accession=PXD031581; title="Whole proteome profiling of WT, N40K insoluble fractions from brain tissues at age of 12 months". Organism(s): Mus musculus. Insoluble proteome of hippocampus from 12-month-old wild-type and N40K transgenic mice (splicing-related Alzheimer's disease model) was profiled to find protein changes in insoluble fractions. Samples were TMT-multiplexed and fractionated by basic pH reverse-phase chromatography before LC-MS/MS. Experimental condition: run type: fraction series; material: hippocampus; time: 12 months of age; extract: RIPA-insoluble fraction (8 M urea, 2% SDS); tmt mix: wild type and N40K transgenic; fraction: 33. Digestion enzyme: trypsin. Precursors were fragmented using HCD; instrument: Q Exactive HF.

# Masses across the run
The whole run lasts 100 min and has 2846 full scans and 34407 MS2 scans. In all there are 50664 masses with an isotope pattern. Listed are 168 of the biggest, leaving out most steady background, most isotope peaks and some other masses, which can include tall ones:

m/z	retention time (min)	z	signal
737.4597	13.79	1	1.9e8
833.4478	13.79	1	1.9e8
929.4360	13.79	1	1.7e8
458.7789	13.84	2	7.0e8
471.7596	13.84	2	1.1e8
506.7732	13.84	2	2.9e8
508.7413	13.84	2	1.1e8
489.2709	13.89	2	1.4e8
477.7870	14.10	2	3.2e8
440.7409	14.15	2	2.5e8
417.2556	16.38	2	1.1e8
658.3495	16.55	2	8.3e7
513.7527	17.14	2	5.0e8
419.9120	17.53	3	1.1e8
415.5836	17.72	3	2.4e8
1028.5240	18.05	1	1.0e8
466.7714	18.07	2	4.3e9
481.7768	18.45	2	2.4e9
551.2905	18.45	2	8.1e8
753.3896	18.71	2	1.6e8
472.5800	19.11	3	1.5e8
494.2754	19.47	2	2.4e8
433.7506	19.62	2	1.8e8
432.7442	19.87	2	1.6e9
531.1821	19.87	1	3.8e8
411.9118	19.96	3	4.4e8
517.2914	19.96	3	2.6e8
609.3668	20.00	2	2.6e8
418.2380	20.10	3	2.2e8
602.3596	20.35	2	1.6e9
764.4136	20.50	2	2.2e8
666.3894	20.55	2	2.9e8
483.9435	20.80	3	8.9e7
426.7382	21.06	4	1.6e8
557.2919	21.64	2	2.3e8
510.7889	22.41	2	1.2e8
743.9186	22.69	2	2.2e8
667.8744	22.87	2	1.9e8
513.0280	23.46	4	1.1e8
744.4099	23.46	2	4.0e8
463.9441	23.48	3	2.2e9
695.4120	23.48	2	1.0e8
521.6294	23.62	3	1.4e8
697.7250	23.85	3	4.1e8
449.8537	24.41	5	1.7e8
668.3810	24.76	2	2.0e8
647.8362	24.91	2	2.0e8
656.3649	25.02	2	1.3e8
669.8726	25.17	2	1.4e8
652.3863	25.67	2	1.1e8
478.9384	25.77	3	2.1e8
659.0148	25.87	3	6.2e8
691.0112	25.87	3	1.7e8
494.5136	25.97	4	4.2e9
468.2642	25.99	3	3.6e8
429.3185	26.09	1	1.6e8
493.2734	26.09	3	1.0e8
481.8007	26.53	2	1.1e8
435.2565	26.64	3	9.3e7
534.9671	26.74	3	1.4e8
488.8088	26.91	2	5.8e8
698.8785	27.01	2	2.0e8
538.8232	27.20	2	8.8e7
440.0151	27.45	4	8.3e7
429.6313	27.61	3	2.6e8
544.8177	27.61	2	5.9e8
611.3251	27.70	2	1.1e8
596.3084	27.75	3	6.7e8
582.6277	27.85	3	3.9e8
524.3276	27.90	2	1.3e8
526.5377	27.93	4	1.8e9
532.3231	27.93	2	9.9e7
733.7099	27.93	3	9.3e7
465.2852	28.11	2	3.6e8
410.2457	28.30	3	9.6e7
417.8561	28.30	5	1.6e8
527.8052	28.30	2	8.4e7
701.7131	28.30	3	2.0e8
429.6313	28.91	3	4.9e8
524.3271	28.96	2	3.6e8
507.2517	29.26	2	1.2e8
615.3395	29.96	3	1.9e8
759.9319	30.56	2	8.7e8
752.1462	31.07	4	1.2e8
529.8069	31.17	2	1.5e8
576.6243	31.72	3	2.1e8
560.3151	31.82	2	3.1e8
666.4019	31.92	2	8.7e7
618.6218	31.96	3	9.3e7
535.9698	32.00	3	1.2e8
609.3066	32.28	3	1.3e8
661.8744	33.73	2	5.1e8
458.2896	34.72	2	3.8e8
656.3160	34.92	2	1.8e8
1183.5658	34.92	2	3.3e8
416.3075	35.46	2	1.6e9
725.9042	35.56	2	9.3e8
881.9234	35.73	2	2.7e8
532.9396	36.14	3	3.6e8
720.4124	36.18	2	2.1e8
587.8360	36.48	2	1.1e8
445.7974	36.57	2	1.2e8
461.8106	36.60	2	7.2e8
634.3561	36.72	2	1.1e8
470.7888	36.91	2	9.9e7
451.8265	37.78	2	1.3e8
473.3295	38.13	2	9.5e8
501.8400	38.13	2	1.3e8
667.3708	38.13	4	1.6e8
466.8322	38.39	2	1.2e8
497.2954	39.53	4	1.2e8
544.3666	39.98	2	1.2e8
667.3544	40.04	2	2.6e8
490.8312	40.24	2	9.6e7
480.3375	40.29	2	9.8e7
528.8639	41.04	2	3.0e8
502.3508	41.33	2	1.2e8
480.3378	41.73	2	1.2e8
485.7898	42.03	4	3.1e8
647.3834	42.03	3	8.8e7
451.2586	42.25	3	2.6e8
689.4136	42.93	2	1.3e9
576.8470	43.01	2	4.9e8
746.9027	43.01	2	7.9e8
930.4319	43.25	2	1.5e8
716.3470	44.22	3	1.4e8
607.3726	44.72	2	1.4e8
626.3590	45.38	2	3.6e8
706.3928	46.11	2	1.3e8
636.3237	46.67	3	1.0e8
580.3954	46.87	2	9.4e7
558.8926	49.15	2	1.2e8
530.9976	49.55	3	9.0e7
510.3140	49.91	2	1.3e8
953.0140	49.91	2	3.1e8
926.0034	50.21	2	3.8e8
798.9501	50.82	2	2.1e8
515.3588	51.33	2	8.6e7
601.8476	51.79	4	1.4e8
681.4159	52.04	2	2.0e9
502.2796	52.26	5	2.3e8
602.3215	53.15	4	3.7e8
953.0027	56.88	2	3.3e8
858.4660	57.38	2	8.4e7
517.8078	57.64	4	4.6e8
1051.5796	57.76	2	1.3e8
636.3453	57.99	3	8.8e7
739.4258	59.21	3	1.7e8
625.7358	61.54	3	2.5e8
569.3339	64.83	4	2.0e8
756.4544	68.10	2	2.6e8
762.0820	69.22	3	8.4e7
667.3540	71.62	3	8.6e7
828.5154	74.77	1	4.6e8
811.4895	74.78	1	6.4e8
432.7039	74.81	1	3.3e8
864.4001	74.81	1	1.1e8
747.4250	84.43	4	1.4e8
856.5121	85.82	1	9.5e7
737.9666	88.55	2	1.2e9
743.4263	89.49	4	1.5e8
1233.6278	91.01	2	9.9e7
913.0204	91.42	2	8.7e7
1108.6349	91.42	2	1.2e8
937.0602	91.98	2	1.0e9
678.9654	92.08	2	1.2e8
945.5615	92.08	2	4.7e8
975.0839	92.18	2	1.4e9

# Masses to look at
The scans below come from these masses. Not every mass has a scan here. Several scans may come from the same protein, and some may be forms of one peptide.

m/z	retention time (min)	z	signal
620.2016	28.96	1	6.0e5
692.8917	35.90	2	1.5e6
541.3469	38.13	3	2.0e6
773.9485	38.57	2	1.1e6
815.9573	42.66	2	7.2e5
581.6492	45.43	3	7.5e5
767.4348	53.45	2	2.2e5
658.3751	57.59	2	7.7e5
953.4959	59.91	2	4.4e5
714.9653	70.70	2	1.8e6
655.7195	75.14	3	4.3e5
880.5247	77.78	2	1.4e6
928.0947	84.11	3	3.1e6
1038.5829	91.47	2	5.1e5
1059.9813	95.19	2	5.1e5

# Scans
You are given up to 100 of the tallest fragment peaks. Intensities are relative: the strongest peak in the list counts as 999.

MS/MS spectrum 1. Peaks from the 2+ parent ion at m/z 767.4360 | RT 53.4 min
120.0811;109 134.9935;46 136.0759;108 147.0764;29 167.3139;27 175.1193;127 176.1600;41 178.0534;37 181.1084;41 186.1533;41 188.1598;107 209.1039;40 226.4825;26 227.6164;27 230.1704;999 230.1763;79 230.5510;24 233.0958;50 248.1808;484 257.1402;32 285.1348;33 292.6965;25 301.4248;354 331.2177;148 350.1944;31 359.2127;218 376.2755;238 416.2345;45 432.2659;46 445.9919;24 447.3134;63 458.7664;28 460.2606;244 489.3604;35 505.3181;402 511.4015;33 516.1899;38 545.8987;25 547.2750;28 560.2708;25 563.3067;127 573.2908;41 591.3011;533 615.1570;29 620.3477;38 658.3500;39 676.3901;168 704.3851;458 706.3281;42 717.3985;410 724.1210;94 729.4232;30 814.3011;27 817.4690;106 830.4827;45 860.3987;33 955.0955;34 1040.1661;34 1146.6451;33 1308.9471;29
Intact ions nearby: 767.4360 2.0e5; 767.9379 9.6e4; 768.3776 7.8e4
Candidates, best first:
  [+229.1629]-ETMIIPDEK[+229.1629] (prob. 0.99)
Fragment annotation: 230.1704 cleaved tag | 233.0958 internal TM | 331.2177 a(1) | 350.1944 y(4)-H2O²⁺ | 359.2127 b(1) | 376.2755 y(1) | 432.2659 a(2) | 460.2606 b(2) | 505.3181 y(2) | 563.3067 a(3) | 573.2908 b(3)-H2O | 591.3011 b(3) | 620.3477 y(3) | 676.3901 a(4) | 704.3851 b(4) | 717.3985 y(4) | 817.4690 b(5) | 830.4827 y(5)

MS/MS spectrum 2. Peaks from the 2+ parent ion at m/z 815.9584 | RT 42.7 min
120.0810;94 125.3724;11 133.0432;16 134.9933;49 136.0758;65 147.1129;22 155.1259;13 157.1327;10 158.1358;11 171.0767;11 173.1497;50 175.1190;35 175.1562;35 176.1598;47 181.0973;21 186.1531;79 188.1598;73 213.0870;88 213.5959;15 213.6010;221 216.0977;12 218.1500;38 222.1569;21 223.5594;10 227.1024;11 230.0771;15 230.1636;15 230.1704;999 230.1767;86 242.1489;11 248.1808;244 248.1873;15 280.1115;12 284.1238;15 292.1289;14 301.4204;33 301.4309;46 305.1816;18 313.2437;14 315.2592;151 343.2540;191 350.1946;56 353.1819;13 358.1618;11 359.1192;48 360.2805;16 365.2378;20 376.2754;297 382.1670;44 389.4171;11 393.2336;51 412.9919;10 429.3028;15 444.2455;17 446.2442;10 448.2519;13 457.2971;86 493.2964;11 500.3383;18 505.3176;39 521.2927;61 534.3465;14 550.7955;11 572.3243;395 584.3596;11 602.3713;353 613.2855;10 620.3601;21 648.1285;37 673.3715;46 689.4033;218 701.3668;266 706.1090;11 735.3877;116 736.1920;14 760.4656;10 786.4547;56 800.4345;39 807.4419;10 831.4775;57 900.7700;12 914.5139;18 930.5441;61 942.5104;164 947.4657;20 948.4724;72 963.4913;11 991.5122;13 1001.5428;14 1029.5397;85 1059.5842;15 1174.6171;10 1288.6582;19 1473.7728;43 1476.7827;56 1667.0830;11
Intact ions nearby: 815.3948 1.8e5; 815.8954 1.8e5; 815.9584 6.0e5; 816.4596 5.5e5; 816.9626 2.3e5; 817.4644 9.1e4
Candidates, best first:
  [+229.1629]-LNDELQSPEK[+229.1629] (prob. 0.99)
Fragment annotation: 216.0977 internal QS | 227.1024 internal PE | 230.0771 internal ND | 230.1704 cleaved tag | 242.1489 internal LQ | 315.2592 a(1) | 343.2540 b(1) | 358.1618 internal DEL | 359.1192 internal NDE | 376.2754 y(1) | 429.3028 a(2) | 457.2971 b(2) | 505.3176 y(2) | 521.2927 y(7)-H2O²⁺ | 572.3243 b(3) | 584.3596 y(3)-H2O | 602.3713 y(3) | 673.3715 a(4) | 689.4033 y(4) | 701.3668 b(4) | 800.4345 y(5)-NH3 | 807.4419 precursor-NH3²⁺ | 914.5139 a(6) | 930.5441 y(6) | 942.5104 b(6) | 1001.5428 a(7) | 1029.5397 b(7) | 1059.5842 y(7) | 1174.6171 y(8) | 1288.6582 y(9)

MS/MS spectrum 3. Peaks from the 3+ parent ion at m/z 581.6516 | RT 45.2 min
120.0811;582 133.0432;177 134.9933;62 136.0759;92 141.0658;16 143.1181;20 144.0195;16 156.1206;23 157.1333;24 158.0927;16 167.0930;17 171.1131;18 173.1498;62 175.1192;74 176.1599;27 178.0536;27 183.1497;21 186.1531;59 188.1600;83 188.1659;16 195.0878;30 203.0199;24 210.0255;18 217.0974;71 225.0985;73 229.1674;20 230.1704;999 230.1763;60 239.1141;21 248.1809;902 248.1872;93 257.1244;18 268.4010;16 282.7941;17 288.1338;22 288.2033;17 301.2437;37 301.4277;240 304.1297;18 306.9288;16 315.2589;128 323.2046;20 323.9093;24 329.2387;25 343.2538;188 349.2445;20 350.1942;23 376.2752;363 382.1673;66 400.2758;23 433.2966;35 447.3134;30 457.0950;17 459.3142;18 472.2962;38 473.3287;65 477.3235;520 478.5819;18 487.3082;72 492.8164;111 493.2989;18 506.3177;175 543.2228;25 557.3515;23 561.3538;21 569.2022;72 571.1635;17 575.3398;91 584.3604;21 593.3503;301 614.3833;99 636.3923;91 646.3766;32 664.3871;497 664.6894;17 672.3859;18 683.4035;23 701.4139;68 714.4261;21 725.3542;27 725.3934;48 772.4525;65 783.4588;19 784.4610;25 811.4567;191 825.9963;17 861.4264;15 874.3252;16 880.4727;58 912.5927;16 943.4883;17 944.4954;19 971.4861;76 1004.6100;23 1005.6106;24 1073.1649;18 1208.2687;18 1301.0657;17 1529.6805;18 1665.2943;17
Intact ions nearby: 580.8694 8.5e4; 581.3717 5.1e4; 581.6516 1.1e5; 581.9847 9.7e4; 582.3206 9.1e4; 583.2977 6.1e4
Candidates, best first:
  [+229.1629]-LYSAFC[+57.0215]ASHTK[+229.1629] (prob. 0.99)
Fragment annotation: 120.0811 imm F | 133.0432 imm C(cam) | 136.0759 imm Y | 225.0985 internal SH | 230.1704 cleaved tag | 239.1141 internal HT | 315.2589 a(1) | 343.2538 b(1) | 376.2752 y(1) | 459.3142 y(2)-H2O | 477.3235 y(2) | 506.3177 b(2) | 575.3398 b(3)-H2O | 593.3503 b(3) | 614.3833 y(3) | 636.3923 a(4) | 646.3766 b(4)-H2O | 664.3871 b(4) | 683.4035 y(4)-H2O | 701.4139 y(4) | 772.4525 y(5) | 783.4588 a(5) | 811.4567 b(5) | 943.4883 a(6) | 944.4954 a(6)+i | 971.4861 b(6)

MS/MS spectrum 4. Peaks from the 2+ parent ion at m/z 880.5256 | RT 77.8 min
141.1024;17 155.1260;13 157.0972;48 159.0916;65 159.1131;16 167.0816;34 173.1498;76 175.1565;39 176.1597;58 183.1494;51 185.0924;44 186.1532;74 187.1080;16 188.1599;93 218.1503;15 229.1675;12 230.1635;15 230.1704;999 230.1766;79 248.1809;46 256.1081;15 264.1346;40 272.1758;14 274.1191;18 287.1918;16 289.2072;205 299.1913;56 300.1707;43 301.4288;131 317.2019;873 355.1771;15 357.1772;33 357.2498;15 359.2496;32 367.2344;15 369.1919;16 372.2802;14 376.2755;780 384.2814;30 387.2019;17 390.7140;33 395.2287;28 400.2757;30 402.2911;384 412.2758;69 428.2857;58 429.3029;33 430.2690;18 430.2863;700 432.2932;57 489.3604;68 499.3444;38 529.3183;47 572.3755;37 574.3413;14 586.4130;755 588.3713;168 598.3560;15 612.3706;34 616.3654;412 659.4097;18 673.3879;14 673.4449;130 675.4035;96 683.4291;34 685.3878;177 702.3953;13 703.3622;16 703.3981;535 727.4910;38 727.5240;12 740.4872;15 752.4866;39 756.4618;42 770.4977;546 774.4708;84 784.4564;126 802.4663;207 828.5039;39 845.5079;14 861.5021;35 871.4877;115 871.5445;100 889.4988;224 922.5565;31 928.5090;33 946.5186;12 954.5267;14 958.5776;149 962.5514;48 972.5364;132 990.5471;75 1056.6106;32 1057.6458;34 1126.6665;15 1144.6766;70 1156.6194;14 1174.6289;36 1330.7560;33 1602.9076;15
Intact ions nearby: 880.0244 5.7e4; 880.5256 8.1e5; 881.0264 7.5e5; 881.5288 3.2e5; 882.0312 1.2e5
Candidates, best first:
  [+229.1629]-SIWSVSTPSPIK[+229.1629] (prob. 0.99)
Fragment annotation: 157.0972 internal PS-CO | 159.0916 imm W | 159.1131 internal SV-CO | 167.0816 internal PS-H2O | 185.0924 internal PS | 187.1080 internal SV | 230.1704 cleaved tag | 256.1081 internal WS-H2O | 272.1758 internal IW-CO | 274.1191 internal WS | 289.2072 a(1) | 300.1707 internal IW | 317.2019 b(1) | 359.2496 y(1)-NH3 | 369.1919 internal IWS-H2O | 376.2755 y(1) | 387.2019 internal IWS | 395.2287 internal PSPI | 402.2911 a(2) | 412.2758 b(2)-H2O | 430.2863 b(2) | 489.3604 y(2) | 586.4130 y(3) | 588.3713 a(3) | 598.3560 b(3)-H2O | 616.3654 b(3) | 673.4449 y(4) | 675.4035 a(4) | 685.3878 b(4)-H2O | 703.3981 b(4) | 752.4866 y(5)-H2O | 770.4977 y(5) | 774.4708 a(5) | 784.4564 b(5)-H2O | 802.4663 b(5) | 861.5021 a(6) | 871.4877 b(6)-H2O | 871.5445 y(6) | 889.4988 b(6) | 958.5776 y(7) | 962.5514 a(7) | 972.5364 b(7)-H2O | 990.5471 b(7) | 1057.6458 y(8) | 1126.6665 y(9)-H2O | 1144.6766 y(9) | 1156.6194 b(9)-H2O | 1174.6289 b(9) | 1330.7560 y(10)

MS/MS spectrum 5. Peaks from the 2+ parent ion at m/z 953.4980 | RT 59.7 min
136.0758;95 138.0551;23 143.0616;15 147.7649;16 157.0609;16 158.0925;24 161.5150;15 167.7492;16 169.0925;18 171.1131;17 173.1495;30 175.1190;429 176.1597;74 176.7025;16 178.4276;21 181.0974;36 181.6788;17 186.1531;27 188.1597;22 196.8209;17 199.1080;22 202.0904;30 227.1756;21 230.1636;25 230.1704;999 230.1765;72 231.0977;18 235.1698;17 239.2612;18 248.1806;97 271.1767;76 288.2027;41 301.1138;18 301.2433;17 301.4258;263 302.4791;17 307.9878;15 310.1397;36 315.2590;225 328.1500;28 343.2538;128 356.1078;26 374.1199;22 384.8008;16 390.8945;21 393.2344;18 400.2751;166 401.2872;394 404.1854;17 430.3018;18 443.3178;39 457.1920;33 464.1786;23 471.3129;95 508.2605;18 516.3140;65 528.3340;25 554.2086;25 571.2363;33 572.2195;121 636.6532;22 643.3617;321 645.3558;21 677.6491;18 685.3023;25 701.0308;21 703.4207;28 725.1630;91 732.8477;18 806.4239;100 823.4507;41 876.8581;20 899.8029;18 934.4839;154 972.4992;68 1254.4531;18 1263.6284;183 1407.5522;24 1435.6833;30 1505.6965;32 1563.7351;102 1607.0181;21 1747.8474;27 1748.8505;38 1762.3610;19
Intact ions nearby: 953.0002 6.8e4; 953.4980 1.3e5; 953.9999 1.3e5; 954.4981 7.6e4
Candidates, best first:
  [+229.1629]-IGAGDYQPTEQ[+0.9840]DILR (prob. 0.99)
Fragment annotation: 136.0758 imm Y | 158.0925 y(1)-NH3 | 171.1131 internal PT-CO | 175.1190 y(1) | 181.0974 internal PT-H2O | 199.1080 internal PT | 227.1756 internal IL | 230.1704 cleaved tag | 231.0977 internal TE | 271.1767 y(2)-NH3 | 288.2027 y(2) | 301.1138 internal GAGD | 310.1397 internal PTE-H2O | 315.2590 a(1) | 328.1500 internal PTE | 343.2538 b(1) | 356.1078 internal EQ[+0.9840]D-H2O | 374.1199 internal EQ[+0.9840]D | 400.2751 b(2) | 401.2872 y(3) | 443.3178 a(3) | 457.1920 internal PTEQ[+0.9840] | 464.1786 internal GDYQ | 471.3129 b(3) | 516.3140 y(4) | 528.3340 b(4) | 572.2195 internal PTEQ[+0.9840]D | 643.3617 b(5) | 645.3558 y(5) | 685.3023 internal PTEQ[+0.9840]DI | 806.4239 b(6) | 934.4839 b(7) | 972.4992 y(8) | 1263.6284 y(10) | 1505.6965 b(12) | 1563.7351 y(14)

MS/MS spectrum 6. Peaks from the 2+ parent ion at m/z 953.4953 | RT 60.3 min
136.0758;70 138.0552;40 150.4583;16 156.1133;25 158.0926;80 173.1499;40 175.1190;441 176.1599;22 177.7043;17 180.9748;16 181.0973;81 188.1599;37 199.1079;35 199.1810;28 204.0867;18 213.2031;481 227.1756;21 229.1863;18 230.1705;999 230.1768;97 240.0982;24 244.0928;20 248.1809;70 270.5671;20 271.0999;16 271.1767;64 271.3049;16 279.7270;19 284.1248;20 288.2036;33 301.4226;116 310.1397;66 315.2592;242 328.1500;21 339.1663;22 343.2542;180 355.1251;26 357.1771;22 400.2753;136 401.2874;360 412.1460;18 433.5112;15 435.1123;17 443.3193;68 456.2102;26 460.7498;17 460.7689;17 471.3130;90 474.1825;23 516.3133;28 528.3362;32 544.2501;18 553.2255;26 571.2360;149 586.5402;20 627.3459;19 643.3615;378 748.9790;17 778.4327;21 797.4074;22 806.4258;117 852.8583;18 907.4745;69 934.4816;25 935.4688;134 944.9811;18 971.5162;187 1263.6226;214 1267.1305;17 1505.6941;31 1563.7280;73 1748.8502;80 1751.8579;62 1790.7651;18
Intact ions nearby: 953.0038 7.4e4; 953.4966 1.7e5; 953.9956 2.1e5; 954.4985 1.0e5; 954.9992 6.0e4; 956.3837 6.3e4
Same precursor as scan 5. A modification may sit on another residue here, which would move the fragments between the two sites. Recurring here: scan 5's b(6), b(12), y(1), y(2), y(3), y(4), y(10) and y(14).
Candidates, best first:
  [+229.1629]-IGAGDYQ[+0.9840]PTEQDILR (prob. 0.99)
Fragment annotation: 136.0758 imm Y | 158.0926 y(1)-NH3 | 175.1190 y(1) | 181.0973 internal PT-H2O | 199.1079 internal PT | 199.1810 internal IL-CO | 227.1756 internal IL | 230.1705 cleaved tag | 244.0928 internal QD | 271.1767 y(2)-NH3 | 288.2036 y(2) | 310.1397 internal Q[+0.9840]PT-H2O | 315.2592 a(1) | 328.1500 internal Q[+0.9840]PT | 343.2542 b(1) | 357.1771 internal QDI | 400.2753 b(2) | 401.2874 y(3) | 443.3193 a(3) | 456.2102 internal PTEQ | 471.3130 b(3) | 474.1825 internal TEQD | 516.3133 y(4) | 528.3362 b(4) | 571.2360 internal PTEQD | 627.3459 y(5)-NH3 | 643.3615 b(5) | 778.4327 a(6) | 806.4258 b(6) | 907.4745 a(7) | 935.4688 b(7) | 944.9811 precursor-NH3²⁺ | 971.5162 y(8) | 1263.6226 y(10) | 1505.6941 b(12) | 1563.7280 y(14)

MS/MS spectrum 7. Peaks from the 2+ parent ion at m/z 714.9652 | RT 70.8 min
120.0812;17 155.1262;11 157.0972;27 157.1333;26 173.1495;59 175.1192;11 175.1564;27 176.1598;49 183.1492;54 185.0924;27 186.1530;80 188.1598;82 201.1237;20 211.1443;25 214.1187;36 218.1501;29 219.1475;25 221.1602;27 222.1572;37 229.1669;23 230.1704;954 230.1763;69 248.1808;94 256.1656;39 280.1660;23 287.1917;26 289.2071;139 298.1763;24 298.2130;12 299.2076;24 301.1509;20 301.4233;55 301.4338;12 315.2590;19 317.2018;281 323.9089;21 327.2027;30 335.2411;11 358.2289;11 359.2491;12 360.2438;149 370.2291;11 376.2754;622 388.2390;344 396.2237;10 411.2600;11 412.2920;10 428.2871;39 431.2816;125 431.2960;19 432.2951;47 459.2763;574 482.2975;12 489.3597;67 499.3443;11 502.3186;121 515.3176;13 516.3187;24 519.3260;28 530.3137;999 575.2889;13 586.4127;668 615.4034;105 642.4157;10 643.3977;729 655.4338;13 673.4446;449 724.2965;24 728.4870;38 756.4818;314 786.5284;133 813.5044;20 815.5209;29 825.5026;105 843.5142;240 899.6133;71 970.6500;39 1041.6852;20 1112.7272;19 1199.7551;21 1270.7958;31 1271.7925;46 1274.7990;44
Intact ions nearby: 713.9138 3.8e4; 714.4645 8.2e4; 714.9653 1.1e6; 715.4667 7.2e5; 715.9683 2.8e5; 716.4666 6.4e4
Candidates, best first:
  [+229.1629]-SAAALLSPIK[+229.1629] (prob. 0.99)
Fragment annotation: 157.0972 internal SP-CO | 183.1492 internal PI-CO | 185.0924 internal SP | 201.1237 internal LS | 211.1443 internal PI | 214.1187 internal AAA | 230.1704 cleaved tag | 256.1656 internal AAL | 280.1660 internal LSP-H2O | 289.2071 a(1) | 298.1763 internal LSP | 298.2130 internal ALL | 317.2018 b(1) | 327.2027 internal AAAL | 359.2491 y(1)-NH3 | 360.2438 a(2) | 370.2291 b(2)-H2O | 376.2754 y(1) | 388.2390 b(2) | 411.2600 internal LLSP | 431.2816 a(3) | 459.2763 b(3) | 489.3597 y(2) | 502.3186 a(4) | 530.3137 b(4) | 586.4127 y(3) | 615.4034 a(5) | 643.3977 b(5) | 655.4338 y(4)-H2O | 673.4446 y(4) | 728.4870 a(6) | 756.4818 b(6) | 786.5284 y(5) | 815.5209 a(7) | 825.5026 b(7)-H2O | 843.5142 b(7) | 899.6133 y(6) | 970.6500 y(7) | 1041.6852 y(8) | 1112.7272 y(9)

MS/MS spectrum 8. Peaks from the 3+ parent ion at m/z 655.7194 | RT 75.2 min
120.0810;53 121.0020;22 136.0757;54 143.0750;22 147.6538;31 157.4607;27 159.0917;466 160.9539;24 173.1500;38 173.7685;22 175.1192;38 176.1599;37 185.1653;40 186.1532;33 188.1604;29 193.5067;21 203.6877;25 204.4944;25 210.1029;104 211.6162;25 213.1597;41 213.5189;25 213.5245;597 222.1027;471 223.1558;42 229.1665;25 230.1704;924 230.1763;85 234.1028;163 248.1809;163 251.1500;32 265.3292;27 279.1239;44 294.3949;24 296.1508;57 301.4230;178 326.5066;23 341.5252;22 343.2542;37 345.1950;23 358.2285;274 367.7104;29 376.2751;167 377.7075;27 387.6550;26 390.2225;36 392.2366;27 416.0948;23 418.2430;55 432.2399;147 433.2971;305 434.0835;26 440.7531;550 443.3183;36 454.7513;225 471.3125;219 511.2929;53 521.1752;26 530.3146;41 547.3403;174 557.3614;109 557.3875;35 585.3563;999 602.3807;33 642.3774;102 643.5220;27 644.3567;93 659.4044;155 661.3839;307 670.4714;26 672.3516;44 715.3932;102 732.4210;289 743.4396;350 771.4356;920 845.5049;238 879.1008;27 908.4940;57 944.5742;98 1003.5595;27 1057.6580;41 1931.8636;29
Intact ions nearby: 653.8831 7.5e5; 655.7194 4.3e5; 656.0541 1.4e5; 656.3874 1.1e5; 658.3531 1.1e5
Candidates, best first:
  [+229.1629]-QINWHLVLANNGK[+229.1629] (prob. 0.99)
Fragment annotation: 159.0917 imm W | 185.1653 internal LV-CO | 213.1597 internal LV | 223.1558 internal HL-CO | 230.1704 cleaved tag | 251.1500 internal HL | 358.2285 b(1) | 376.2751 y(1) | 433.2971 y(2) | 443.3183 a(2) | 454.7513 b(5)²⁺ | 471.3125 b(2) | 511.2929 b(6)²⁺ | 530.3146 y(3)-NH3 | 547.3403 y(3) | 557.3614 a(3) | 585.3563 b(3) | 644.3567 y(4)-NH3 | 661.3839 y(4) | 715.3932 y(5)-NH3 | 732.4210 y(5) | 743.4396 a(4) | 771.4356 b(4) | 845.5049 y(6) | 908.4940 b(5) | 944.5742 y(7) | 1003.5595 b(6)-H2O | 1057.6580 y(8)

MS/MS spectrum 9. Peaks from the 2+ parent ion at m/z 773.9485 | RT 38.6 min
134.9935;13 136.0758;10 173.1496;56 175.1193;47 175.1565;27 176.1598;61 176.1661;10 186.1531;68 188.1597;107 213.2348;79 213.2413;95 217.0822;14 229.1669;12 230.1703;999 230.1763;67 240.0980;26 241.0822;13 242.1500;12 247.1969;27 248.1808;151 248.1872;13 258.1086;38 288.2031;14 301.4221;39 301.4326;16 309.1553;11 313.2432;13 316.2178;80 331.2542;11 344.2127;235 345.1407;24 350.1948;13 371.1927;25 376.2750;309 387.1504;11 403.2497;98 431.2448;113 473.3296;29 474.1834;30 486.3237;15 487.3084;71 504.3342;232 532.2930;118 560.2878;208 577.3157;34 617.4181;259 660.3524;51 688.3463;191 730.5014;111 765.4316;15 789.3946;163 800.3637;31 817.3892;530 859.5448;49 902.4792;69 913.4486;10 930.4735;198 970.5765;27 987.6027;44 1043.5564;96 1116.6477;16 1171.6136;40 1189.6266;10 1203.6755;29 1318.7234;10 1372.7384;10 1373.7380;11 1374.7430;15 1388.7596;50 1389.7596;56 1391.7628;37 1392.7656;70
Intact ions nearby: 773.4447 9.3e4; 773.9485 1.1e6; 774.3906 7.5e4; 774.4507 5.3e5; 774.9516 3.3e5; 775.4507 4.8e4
Candidates, best first:
  [+229.1629]-NSEQEILQK[+229.1629] (prob. 0.99)
Fragment annotation: 217.0822 internal SE | 230.1703 cleaved tag | 240.0980 internal EQ-H2O | 242.1500 internal LQ | 258.1086 internal EQ | 316.2178 a(1) | 344.2127 b(1) | 345.1407 internal SEQ | 371.1927 internal QEI | 376.2750 y(1) | 387.1504 internal EQE | 403.2497 a(2) | 431.2448 b(2) | 474.1834 internal SEQE | 486.3237 y(2)-H2O | 487.3084 y(2)-NH3 | 504.3342 y(2) | 532.2930 a(3) | 560.2878 b(3) | 617.4181 y(3) | 660.3524 a(4) | 688.3463 b(4) | 730.5014 y(4) | 765.4316 precursor-NH3²⁺ | 789.3946 a(5) | 800.3637 b(5)-NH3 | 817.3892 b(5) | 859.5448 y(5) | 902.4792 a(6) | 913.4486 b(6)-NH3 | 930.4735 b(6) | 970.5765 y(6)-NH3 | 987.6027 y(6) | 1043.5564 b(7) | 1116.6477 y(7) | 1171.6136 b(8) | 1203.6755 y(8)

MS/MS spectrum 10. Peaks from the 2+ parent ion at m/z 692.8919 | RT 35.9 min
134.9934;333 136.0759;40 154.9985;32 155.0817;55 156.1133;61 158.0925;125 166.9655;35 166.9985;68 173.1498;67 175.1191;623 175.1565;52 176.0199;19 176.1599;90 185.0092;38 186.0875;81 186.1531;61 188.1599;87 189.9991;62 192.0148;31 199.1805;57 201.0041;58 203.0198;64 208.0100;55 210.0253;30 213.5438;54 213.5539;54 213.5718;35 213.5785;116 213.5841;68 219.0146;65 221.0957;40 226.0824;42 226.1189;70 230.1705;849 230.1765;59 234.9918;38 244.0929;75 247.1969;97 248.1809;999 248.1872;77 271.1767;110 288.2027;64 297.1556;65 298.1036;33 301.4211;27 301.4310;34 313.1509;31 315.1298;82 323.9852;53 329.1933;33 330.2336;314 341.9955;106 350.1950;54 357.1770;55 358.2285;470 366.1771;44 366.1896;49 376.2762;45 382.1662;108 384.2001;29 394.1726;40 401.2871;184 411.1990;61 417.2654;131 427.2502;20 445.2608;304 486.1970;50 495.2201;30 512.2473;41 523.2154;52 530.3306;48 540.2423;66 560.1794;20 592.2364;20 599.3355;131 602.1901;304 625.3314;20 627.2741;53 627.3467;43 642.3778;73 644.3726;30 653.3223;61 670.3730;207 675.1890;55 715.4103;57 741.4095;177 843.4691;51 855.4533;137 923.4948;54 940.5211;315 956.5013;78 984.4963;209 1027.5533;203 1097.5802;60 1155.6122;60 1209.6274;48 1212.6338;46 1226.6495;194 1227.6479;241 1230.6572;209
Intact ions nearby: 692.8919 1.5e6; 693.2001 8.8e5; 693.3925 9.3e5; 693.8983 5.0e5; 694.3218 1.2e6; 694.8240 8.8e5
Candidates, best first:
  [+229.1629]-QSPGAANELLR (prob. 0.99)
Fragment annotation: 158.0925 y(1)-NH3 | 175.1191 y(1) | 226.1189 internal PGA | 230.1705 cleaved tag | 271.1767 y(2)-NH3 | 288.2027 y(2) | 297.1556 internal PGAA | 313.1509 internal SPGA | 315.1298 internal ANE | 330.2336 a(1) | 357.1770 internal NEL | 358.2285 b(1) | 401.2871 y(3) | 411.1990 internal PGAAN | 417.2654 a(2) | 427.2502 b(2)-H2O | 445.2608 b(2) | 530.3306 y(4) | 540.2423 internal PGAANE | 599.3355 b(4) | 627.3467 y(5)-NH3 | 642.3778 a(5) | 644.3726 y(5) | 670.3730 b(5) | 715.4103 y(6) | 741.4095 b(6) | 843.4691 y(8) | 855.4533 b(7) | 923.4948 y(9)-NH3 | 940.5211 y(9) | 956.5013 a(8) | 984.4963 b(8) | 1027.5533 y(10) | 1097.5802 b(9)

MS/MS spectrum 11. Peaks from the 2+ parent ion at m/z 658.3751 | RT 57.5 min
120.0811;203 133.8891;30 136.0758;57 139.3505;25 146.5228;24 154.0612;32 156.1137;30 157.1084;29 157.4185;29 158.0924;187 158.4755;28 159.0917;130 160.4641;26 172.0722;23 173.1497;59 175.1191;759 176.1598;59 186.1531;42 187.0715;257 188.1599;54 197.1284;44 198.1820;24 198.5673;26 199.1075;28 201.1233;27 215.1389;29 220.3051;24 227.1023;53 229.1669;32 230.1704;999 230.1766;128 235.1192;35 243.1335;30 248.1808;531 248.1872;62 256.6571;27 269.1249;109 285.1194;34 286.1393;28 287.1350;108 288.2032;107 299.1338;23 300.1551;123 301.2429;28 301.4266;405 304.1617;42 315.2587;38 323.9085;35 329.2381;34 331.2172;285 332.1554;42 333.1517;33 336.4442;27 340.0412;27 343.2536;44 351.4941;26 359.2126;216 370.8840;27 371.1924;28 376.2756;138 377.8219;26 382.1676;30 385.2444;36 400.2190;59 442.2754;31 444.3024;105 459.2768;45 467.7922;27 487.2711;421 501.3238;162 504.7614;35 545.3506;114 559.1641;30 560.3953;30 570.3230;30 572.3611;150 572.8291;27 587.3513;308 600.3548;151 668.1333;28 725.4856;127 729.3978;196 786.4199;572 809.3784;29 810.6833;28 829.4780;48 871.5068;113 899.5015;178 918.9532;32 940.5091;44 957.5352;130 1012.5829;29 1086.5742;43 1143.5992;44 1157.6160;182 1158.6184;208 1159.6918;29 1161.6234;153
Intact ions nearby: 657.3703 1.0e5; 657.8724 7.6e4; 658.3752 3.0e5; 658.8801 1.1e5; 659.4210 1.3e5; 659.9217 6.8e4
Candidates, best first:
  [+229.1629]-EQLEGLLER (prob. 0.99)
Fragment annotation: 157.1084 y(1)-H2O | 158.0924 y(1)-NH3 | 175.1191 y(1) | 230.1704 cleaved tag | 287.1350 y(2)-NH3 | 300.1551 internal LEG | 304.1617 y(2) | 331.2172 a(1) | 359.2126 b(1) | 371.1924 internal QLE | 400.2190 y(3)-NH3 | 459.2768 a(2) | 487.2711 b(2) | 570.3230 y(5)-NH3 | 572.3611 a(3) | 587.3513 y(5) | 600.3548 b(3) | 729.3978 b(4) | 786.4199 b(5) | 829.4780 y(7) | 871.5068 a(6) | 899.5015 b(6) | 940.5091 y(8)-NH3 | 957.5352 y(8) | 1012.5829 b(7)

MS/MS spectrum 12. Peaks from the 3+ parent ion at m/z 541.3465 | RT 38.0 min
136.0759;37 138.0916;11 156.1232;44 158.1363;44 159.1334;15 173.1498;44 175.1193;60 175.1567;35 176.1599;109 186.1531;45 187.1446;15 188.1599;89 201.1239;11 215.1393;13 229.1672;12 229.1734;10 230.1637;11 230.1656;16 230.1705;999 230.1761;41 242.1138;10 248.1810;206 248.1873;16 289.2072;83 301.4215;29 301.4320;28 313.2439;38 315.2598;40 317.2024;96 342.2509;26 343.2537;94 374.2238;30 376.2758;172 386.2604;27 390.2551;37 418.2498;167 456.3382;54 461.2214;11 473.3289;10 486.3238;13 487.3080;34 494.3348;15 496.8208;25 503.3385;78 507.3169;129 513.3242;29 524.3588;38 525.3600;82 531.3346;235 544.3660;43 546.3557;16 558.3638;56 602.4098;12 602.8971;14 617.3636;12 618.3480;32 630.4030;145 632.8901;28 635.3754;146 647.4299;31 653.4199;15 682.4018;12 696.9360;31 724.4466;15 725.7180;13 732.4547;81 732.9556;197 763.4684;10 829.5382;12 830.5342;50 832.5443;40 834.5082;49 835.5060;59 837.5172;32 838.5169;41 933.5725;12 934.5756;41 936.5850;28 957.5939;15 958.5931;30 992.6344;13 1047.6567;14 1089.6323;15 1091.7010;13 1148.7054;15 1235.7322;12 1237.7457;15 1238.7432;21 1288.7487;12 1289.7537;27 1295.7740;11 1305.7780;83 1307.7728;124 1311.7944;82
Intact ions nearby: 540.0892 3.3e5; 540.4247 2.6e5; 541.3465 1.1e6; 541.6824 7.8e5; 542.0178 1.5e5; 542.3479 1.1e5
Candidates, best first:
  [+229.1629]-STIVK[+229.1629]QMK[+229.1629] (prob. 0.99)
Fragment annotation: 230.1705 cleaved tag | 289.2072 a(1) | 317.2024 b(1) | 376.2758 y(1) | 390.2551 a(2) | 418.2498 b(2) | 494.3348 b(5)²⁺ | 496.8208 y(4)²⁺ | 503.3385 a(3) | 507.3169 y(2) | 513.3242 b(3)-H2O | 531.3346 b(3) | 546.3557 y(5)²⁺ | 558.3638 b(6)²⁺ | 602.4098 a(4) | 602.8971 y(6)²⁺ | 617.3636 y(3)-H2O | 618.3480 y(3)-NH3 | 630.4030 b(4) | 635.3754 y(3) | 653.4199 y(7)²⁺ | 992.6344 y(4) | 1091.7010 y(5)

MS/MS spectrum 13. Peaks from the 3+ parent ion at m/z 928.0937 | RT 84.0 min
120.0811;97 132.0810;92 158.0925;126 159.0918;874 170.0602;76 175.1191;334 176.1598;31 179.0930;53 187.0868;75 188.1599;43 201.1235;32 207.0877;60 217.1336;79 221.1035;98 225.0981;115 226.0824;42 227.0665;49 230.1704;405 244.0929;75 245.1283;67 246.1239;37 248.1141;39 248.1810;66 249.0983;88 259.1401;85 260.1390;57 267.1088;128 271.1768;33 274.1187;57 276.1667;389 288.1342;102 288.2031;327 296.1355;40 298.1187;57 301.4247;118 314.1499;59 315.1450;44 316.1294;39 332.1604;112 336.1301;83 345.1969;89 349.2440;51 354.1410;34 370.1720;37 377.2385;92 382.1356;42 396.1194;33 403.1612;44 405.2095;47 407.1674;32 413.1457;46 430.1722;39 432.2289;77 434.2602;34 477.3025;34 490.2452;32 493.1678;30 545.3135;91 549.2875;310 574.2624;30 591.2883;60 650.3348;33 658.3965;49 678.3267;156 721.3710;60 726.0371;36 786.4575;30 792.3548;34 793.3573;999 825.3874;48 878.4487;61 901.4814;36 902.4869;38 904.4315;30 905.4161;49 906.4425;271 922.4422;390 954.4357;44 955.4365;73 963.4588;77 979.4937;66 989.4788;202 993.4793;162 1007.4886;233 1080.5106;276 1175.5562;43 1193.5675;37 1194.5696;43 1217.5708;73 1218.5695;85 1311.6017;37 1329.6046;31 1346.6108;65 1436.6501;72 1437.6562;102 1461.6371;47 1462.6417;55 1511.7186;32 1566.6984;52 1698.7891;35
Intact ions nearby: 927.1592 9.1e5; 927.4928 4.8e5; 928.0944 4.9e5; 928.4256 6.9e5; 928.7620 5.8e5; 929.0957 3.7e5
Candidates, best first:
  [+229.1629]-FGDEDITWQDEHSAPFSWETR (prob. 0.99)
Fragment annotation: 120.0811 imm F | 158.0925 y(1)-NH3 | 159.0918 imm W | 175.1191 y(1) | 207.0877 internal HS-H2O | 217.1336 internal PF-CO | 225.0981 internal HS | 230.1704 cleaved tag | 244.0929 internal QD | 245.1283 internal PF | 246.1239 internal SW-CO | 249.0983 internal EH-H2O | 259.1401 y(2)-NH3 | 260.1390 internal TW-CO | 267.1088 internal EH | 274.1187 internal SW | 276.1667 y(2) | 288.1342 internal TW | 296.1355 internal HSA | 298.1187 internal WE-H2O | 314.1499 internal PFS-H2O | 315.1450 internal WQ | 316.1294 internal WE | 332.1604 internal PFS | 336.1301 internal EHS-H2O | 349.2440 a(1) | 354.1410 internal EHS | 377.2385 b(1) | 382.1356 internal DEH | 403.1612 internal SWE | 405.2095 y(3) | 430.1722 internal WQD | 434.2602 b(2) | 549.2875 b(3) | 574.2624 y(4)-NH3 | 591.2883 y(4) | 650.3348 a(4) | 678.3267 b(4) | 793.3573 b(5) | 825.3874 y(6) | 878.4487 a(6) | 904.4315 y(7)-H2O | 905.4161 y(7)-NH3 | 906.4425 b(6) | 922.4422 y(7) | 979.4937 a(7) | 989.4788 b(7)-H2O | 993.4793 y(8) | 1007.4886 b(7) | 1080.5106 y(9) | 1175.5562 b(8)-H2O | 1193.5675 b(8) | 1194.5696 b(8)+i | 1217.5708 y(10) | 1218.5695 y(10)+i | 1346.6108 y(11) | 1436.6501 b(10) | 1437.6562 b(10)+i | 1461.6371 y(12) | 1462.6417 y(12)+i

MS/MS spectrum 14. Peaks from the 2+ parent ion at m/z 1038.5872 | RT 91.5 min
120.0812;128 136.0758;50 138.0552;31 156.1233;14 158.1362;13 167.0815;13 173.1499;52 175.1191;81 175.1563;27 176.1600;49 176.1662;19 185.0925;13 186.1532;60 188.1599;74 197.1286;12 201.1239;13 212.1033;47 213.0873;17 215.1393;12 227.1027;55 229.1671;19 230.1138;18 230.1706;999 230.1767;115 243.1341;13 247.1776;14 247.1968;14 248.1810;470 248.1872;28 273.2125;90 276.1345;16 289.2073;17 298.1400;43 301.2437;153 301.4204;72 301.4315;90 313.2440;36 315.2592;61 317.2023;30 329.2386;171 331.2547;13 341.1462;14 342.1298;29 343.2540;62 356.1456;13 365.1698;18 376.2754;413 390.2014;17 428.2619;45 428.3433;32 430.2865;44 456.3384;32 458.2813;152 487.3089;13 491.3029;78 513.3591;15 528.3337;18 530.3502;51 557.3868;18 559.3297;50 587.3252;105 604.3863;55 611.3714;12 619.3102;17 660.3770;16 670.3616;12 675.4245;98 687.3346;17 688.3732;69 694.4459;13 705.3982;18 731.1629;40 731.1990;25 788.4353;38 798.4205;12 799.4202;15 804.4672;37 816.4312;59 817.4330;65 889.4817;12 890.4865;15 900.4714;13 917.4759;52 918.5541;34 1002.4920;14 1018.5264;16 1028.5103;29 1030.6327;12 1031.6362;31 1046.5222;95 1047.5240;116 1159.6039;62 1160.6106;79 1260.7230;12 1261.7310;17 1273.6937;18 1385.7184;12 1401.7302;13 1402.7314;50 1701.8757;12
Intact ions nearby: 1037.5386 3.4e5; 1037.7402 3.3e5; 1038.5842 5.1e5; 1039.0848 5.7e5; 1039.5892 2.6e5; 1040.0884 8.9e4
Candidates, best first:
  [+229.1629]-VEETQTELLEALDK[+229.1629] (prob. 0.90)
Fragment annotation: 230.1706 cleaved tag | 301.2437 a(1) | 329.2386 b(1) | 376.2754 y(1) | 430.2865 a(2) | 458.2813 b(2) | 491.3029 y(2) | 559.3297 a(3) | 587.3252 b(3) | 604.3863 y(3) | 660.3770 a(4) | 670.3616 b(4)-H2O | 675.4245 y(4) | 688.3732 b(4) | 788.4353 a(5) | 798.4205 b(5)-H2O | 804.4672 y(5) | 816.4312 b(5) | 889.4817 a(6) | 917.4759 b(6) | 1018.5264 a(7) | 1028.5103 b(7)-H2O | 1030.6327 y(7) | 1046.5222 b(7) | 1047.5240 b(7)+i | 1159.6039 b(8) | 1160.6106 b(8)+i | 1260.7230 y(9) | 1261.7310 y(9)+i | 1401.7302 b(10)

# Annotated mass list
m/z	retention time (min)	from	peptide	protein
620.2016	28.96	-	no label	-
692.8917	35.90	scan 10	[+229.1629]-QSPGAANELLR	Nbas
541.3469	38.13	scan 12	[+229.1629]-STIVK[+229.1629]QMK[+229.1629]	Gnao1 (or a close relative)
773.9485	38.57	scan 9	[+229.1629]-NSEQEILQK[+229.1629]	Nbas
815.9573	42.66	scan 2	[+229.1629]-LNDELQSPEK[+229.1629]	Ank3
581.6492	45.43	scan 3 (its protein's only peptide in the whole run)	[+229.1629]-LYSAFC[+57.0215]ASHTK[+229.1629]	Tiam1 (rests on one peptide)
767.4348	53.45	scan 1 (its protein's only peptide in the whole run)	[+229.1629]-ETMIIPDEK[+229.1629]	Ogn (rests on one peptide)
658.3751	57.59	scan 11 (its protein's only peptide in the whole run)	[+229.1629]-EQLEGLLER	Pre-mRNA-splicing factor ATP-dependent RNA helicase DHX16 (Q80TX4) (rests on one peptide)
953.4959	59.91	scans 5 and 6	[+229.1629]-IGAGDYQ[+0.9840]PTEQDILR	Gnao1
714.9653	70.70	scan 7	[+229.1629]-SAAALLSPIK[+229.1629]	Ank3
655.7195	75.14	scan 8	[+229.1629]-QINWHLVLANNGK[+229.1629]	Nbas
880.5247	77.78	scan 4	[+229.1629]-SIWSVSTPSPIK[+229.1629]	Ank3
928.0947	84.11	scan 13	[+229.1629]-FGDEDITWQDEHSAPFSWETR	Uncharacterized protein C1orf198 homolog (Q8C3W1)
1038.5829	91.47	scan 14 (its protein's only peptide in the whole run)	[+229.1629]-VEETQTELLEALDK[+229.1629]	Ccdc69 (rests on one peptide)
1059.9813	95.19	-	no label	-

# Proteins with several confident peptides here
- Scans 2, 4 and 7: 3 peptides of 480-kDa ankyrinG (Ank3, W6PPR4). These scans cover residues 1538-1549, 1847-1856 and 2592-2601 of its 4332 residues.
- Scans 5, 6 and 12: 2 peptides of Guanine nucleotide-binding protein G(o) subunit alpha (Gnao1, P18872). These scans cover residues 47-54 and 163-177 of its 354 residues. 1 of the peptides could also come from a close relative.
- Scans 8, 9 and 10: 3 peptides of Neuroblastoma amplified sequence (Nbas, E9Q411). These scans cover residues 86-98, 944-954 and 1963-1971 of its 2356 residues.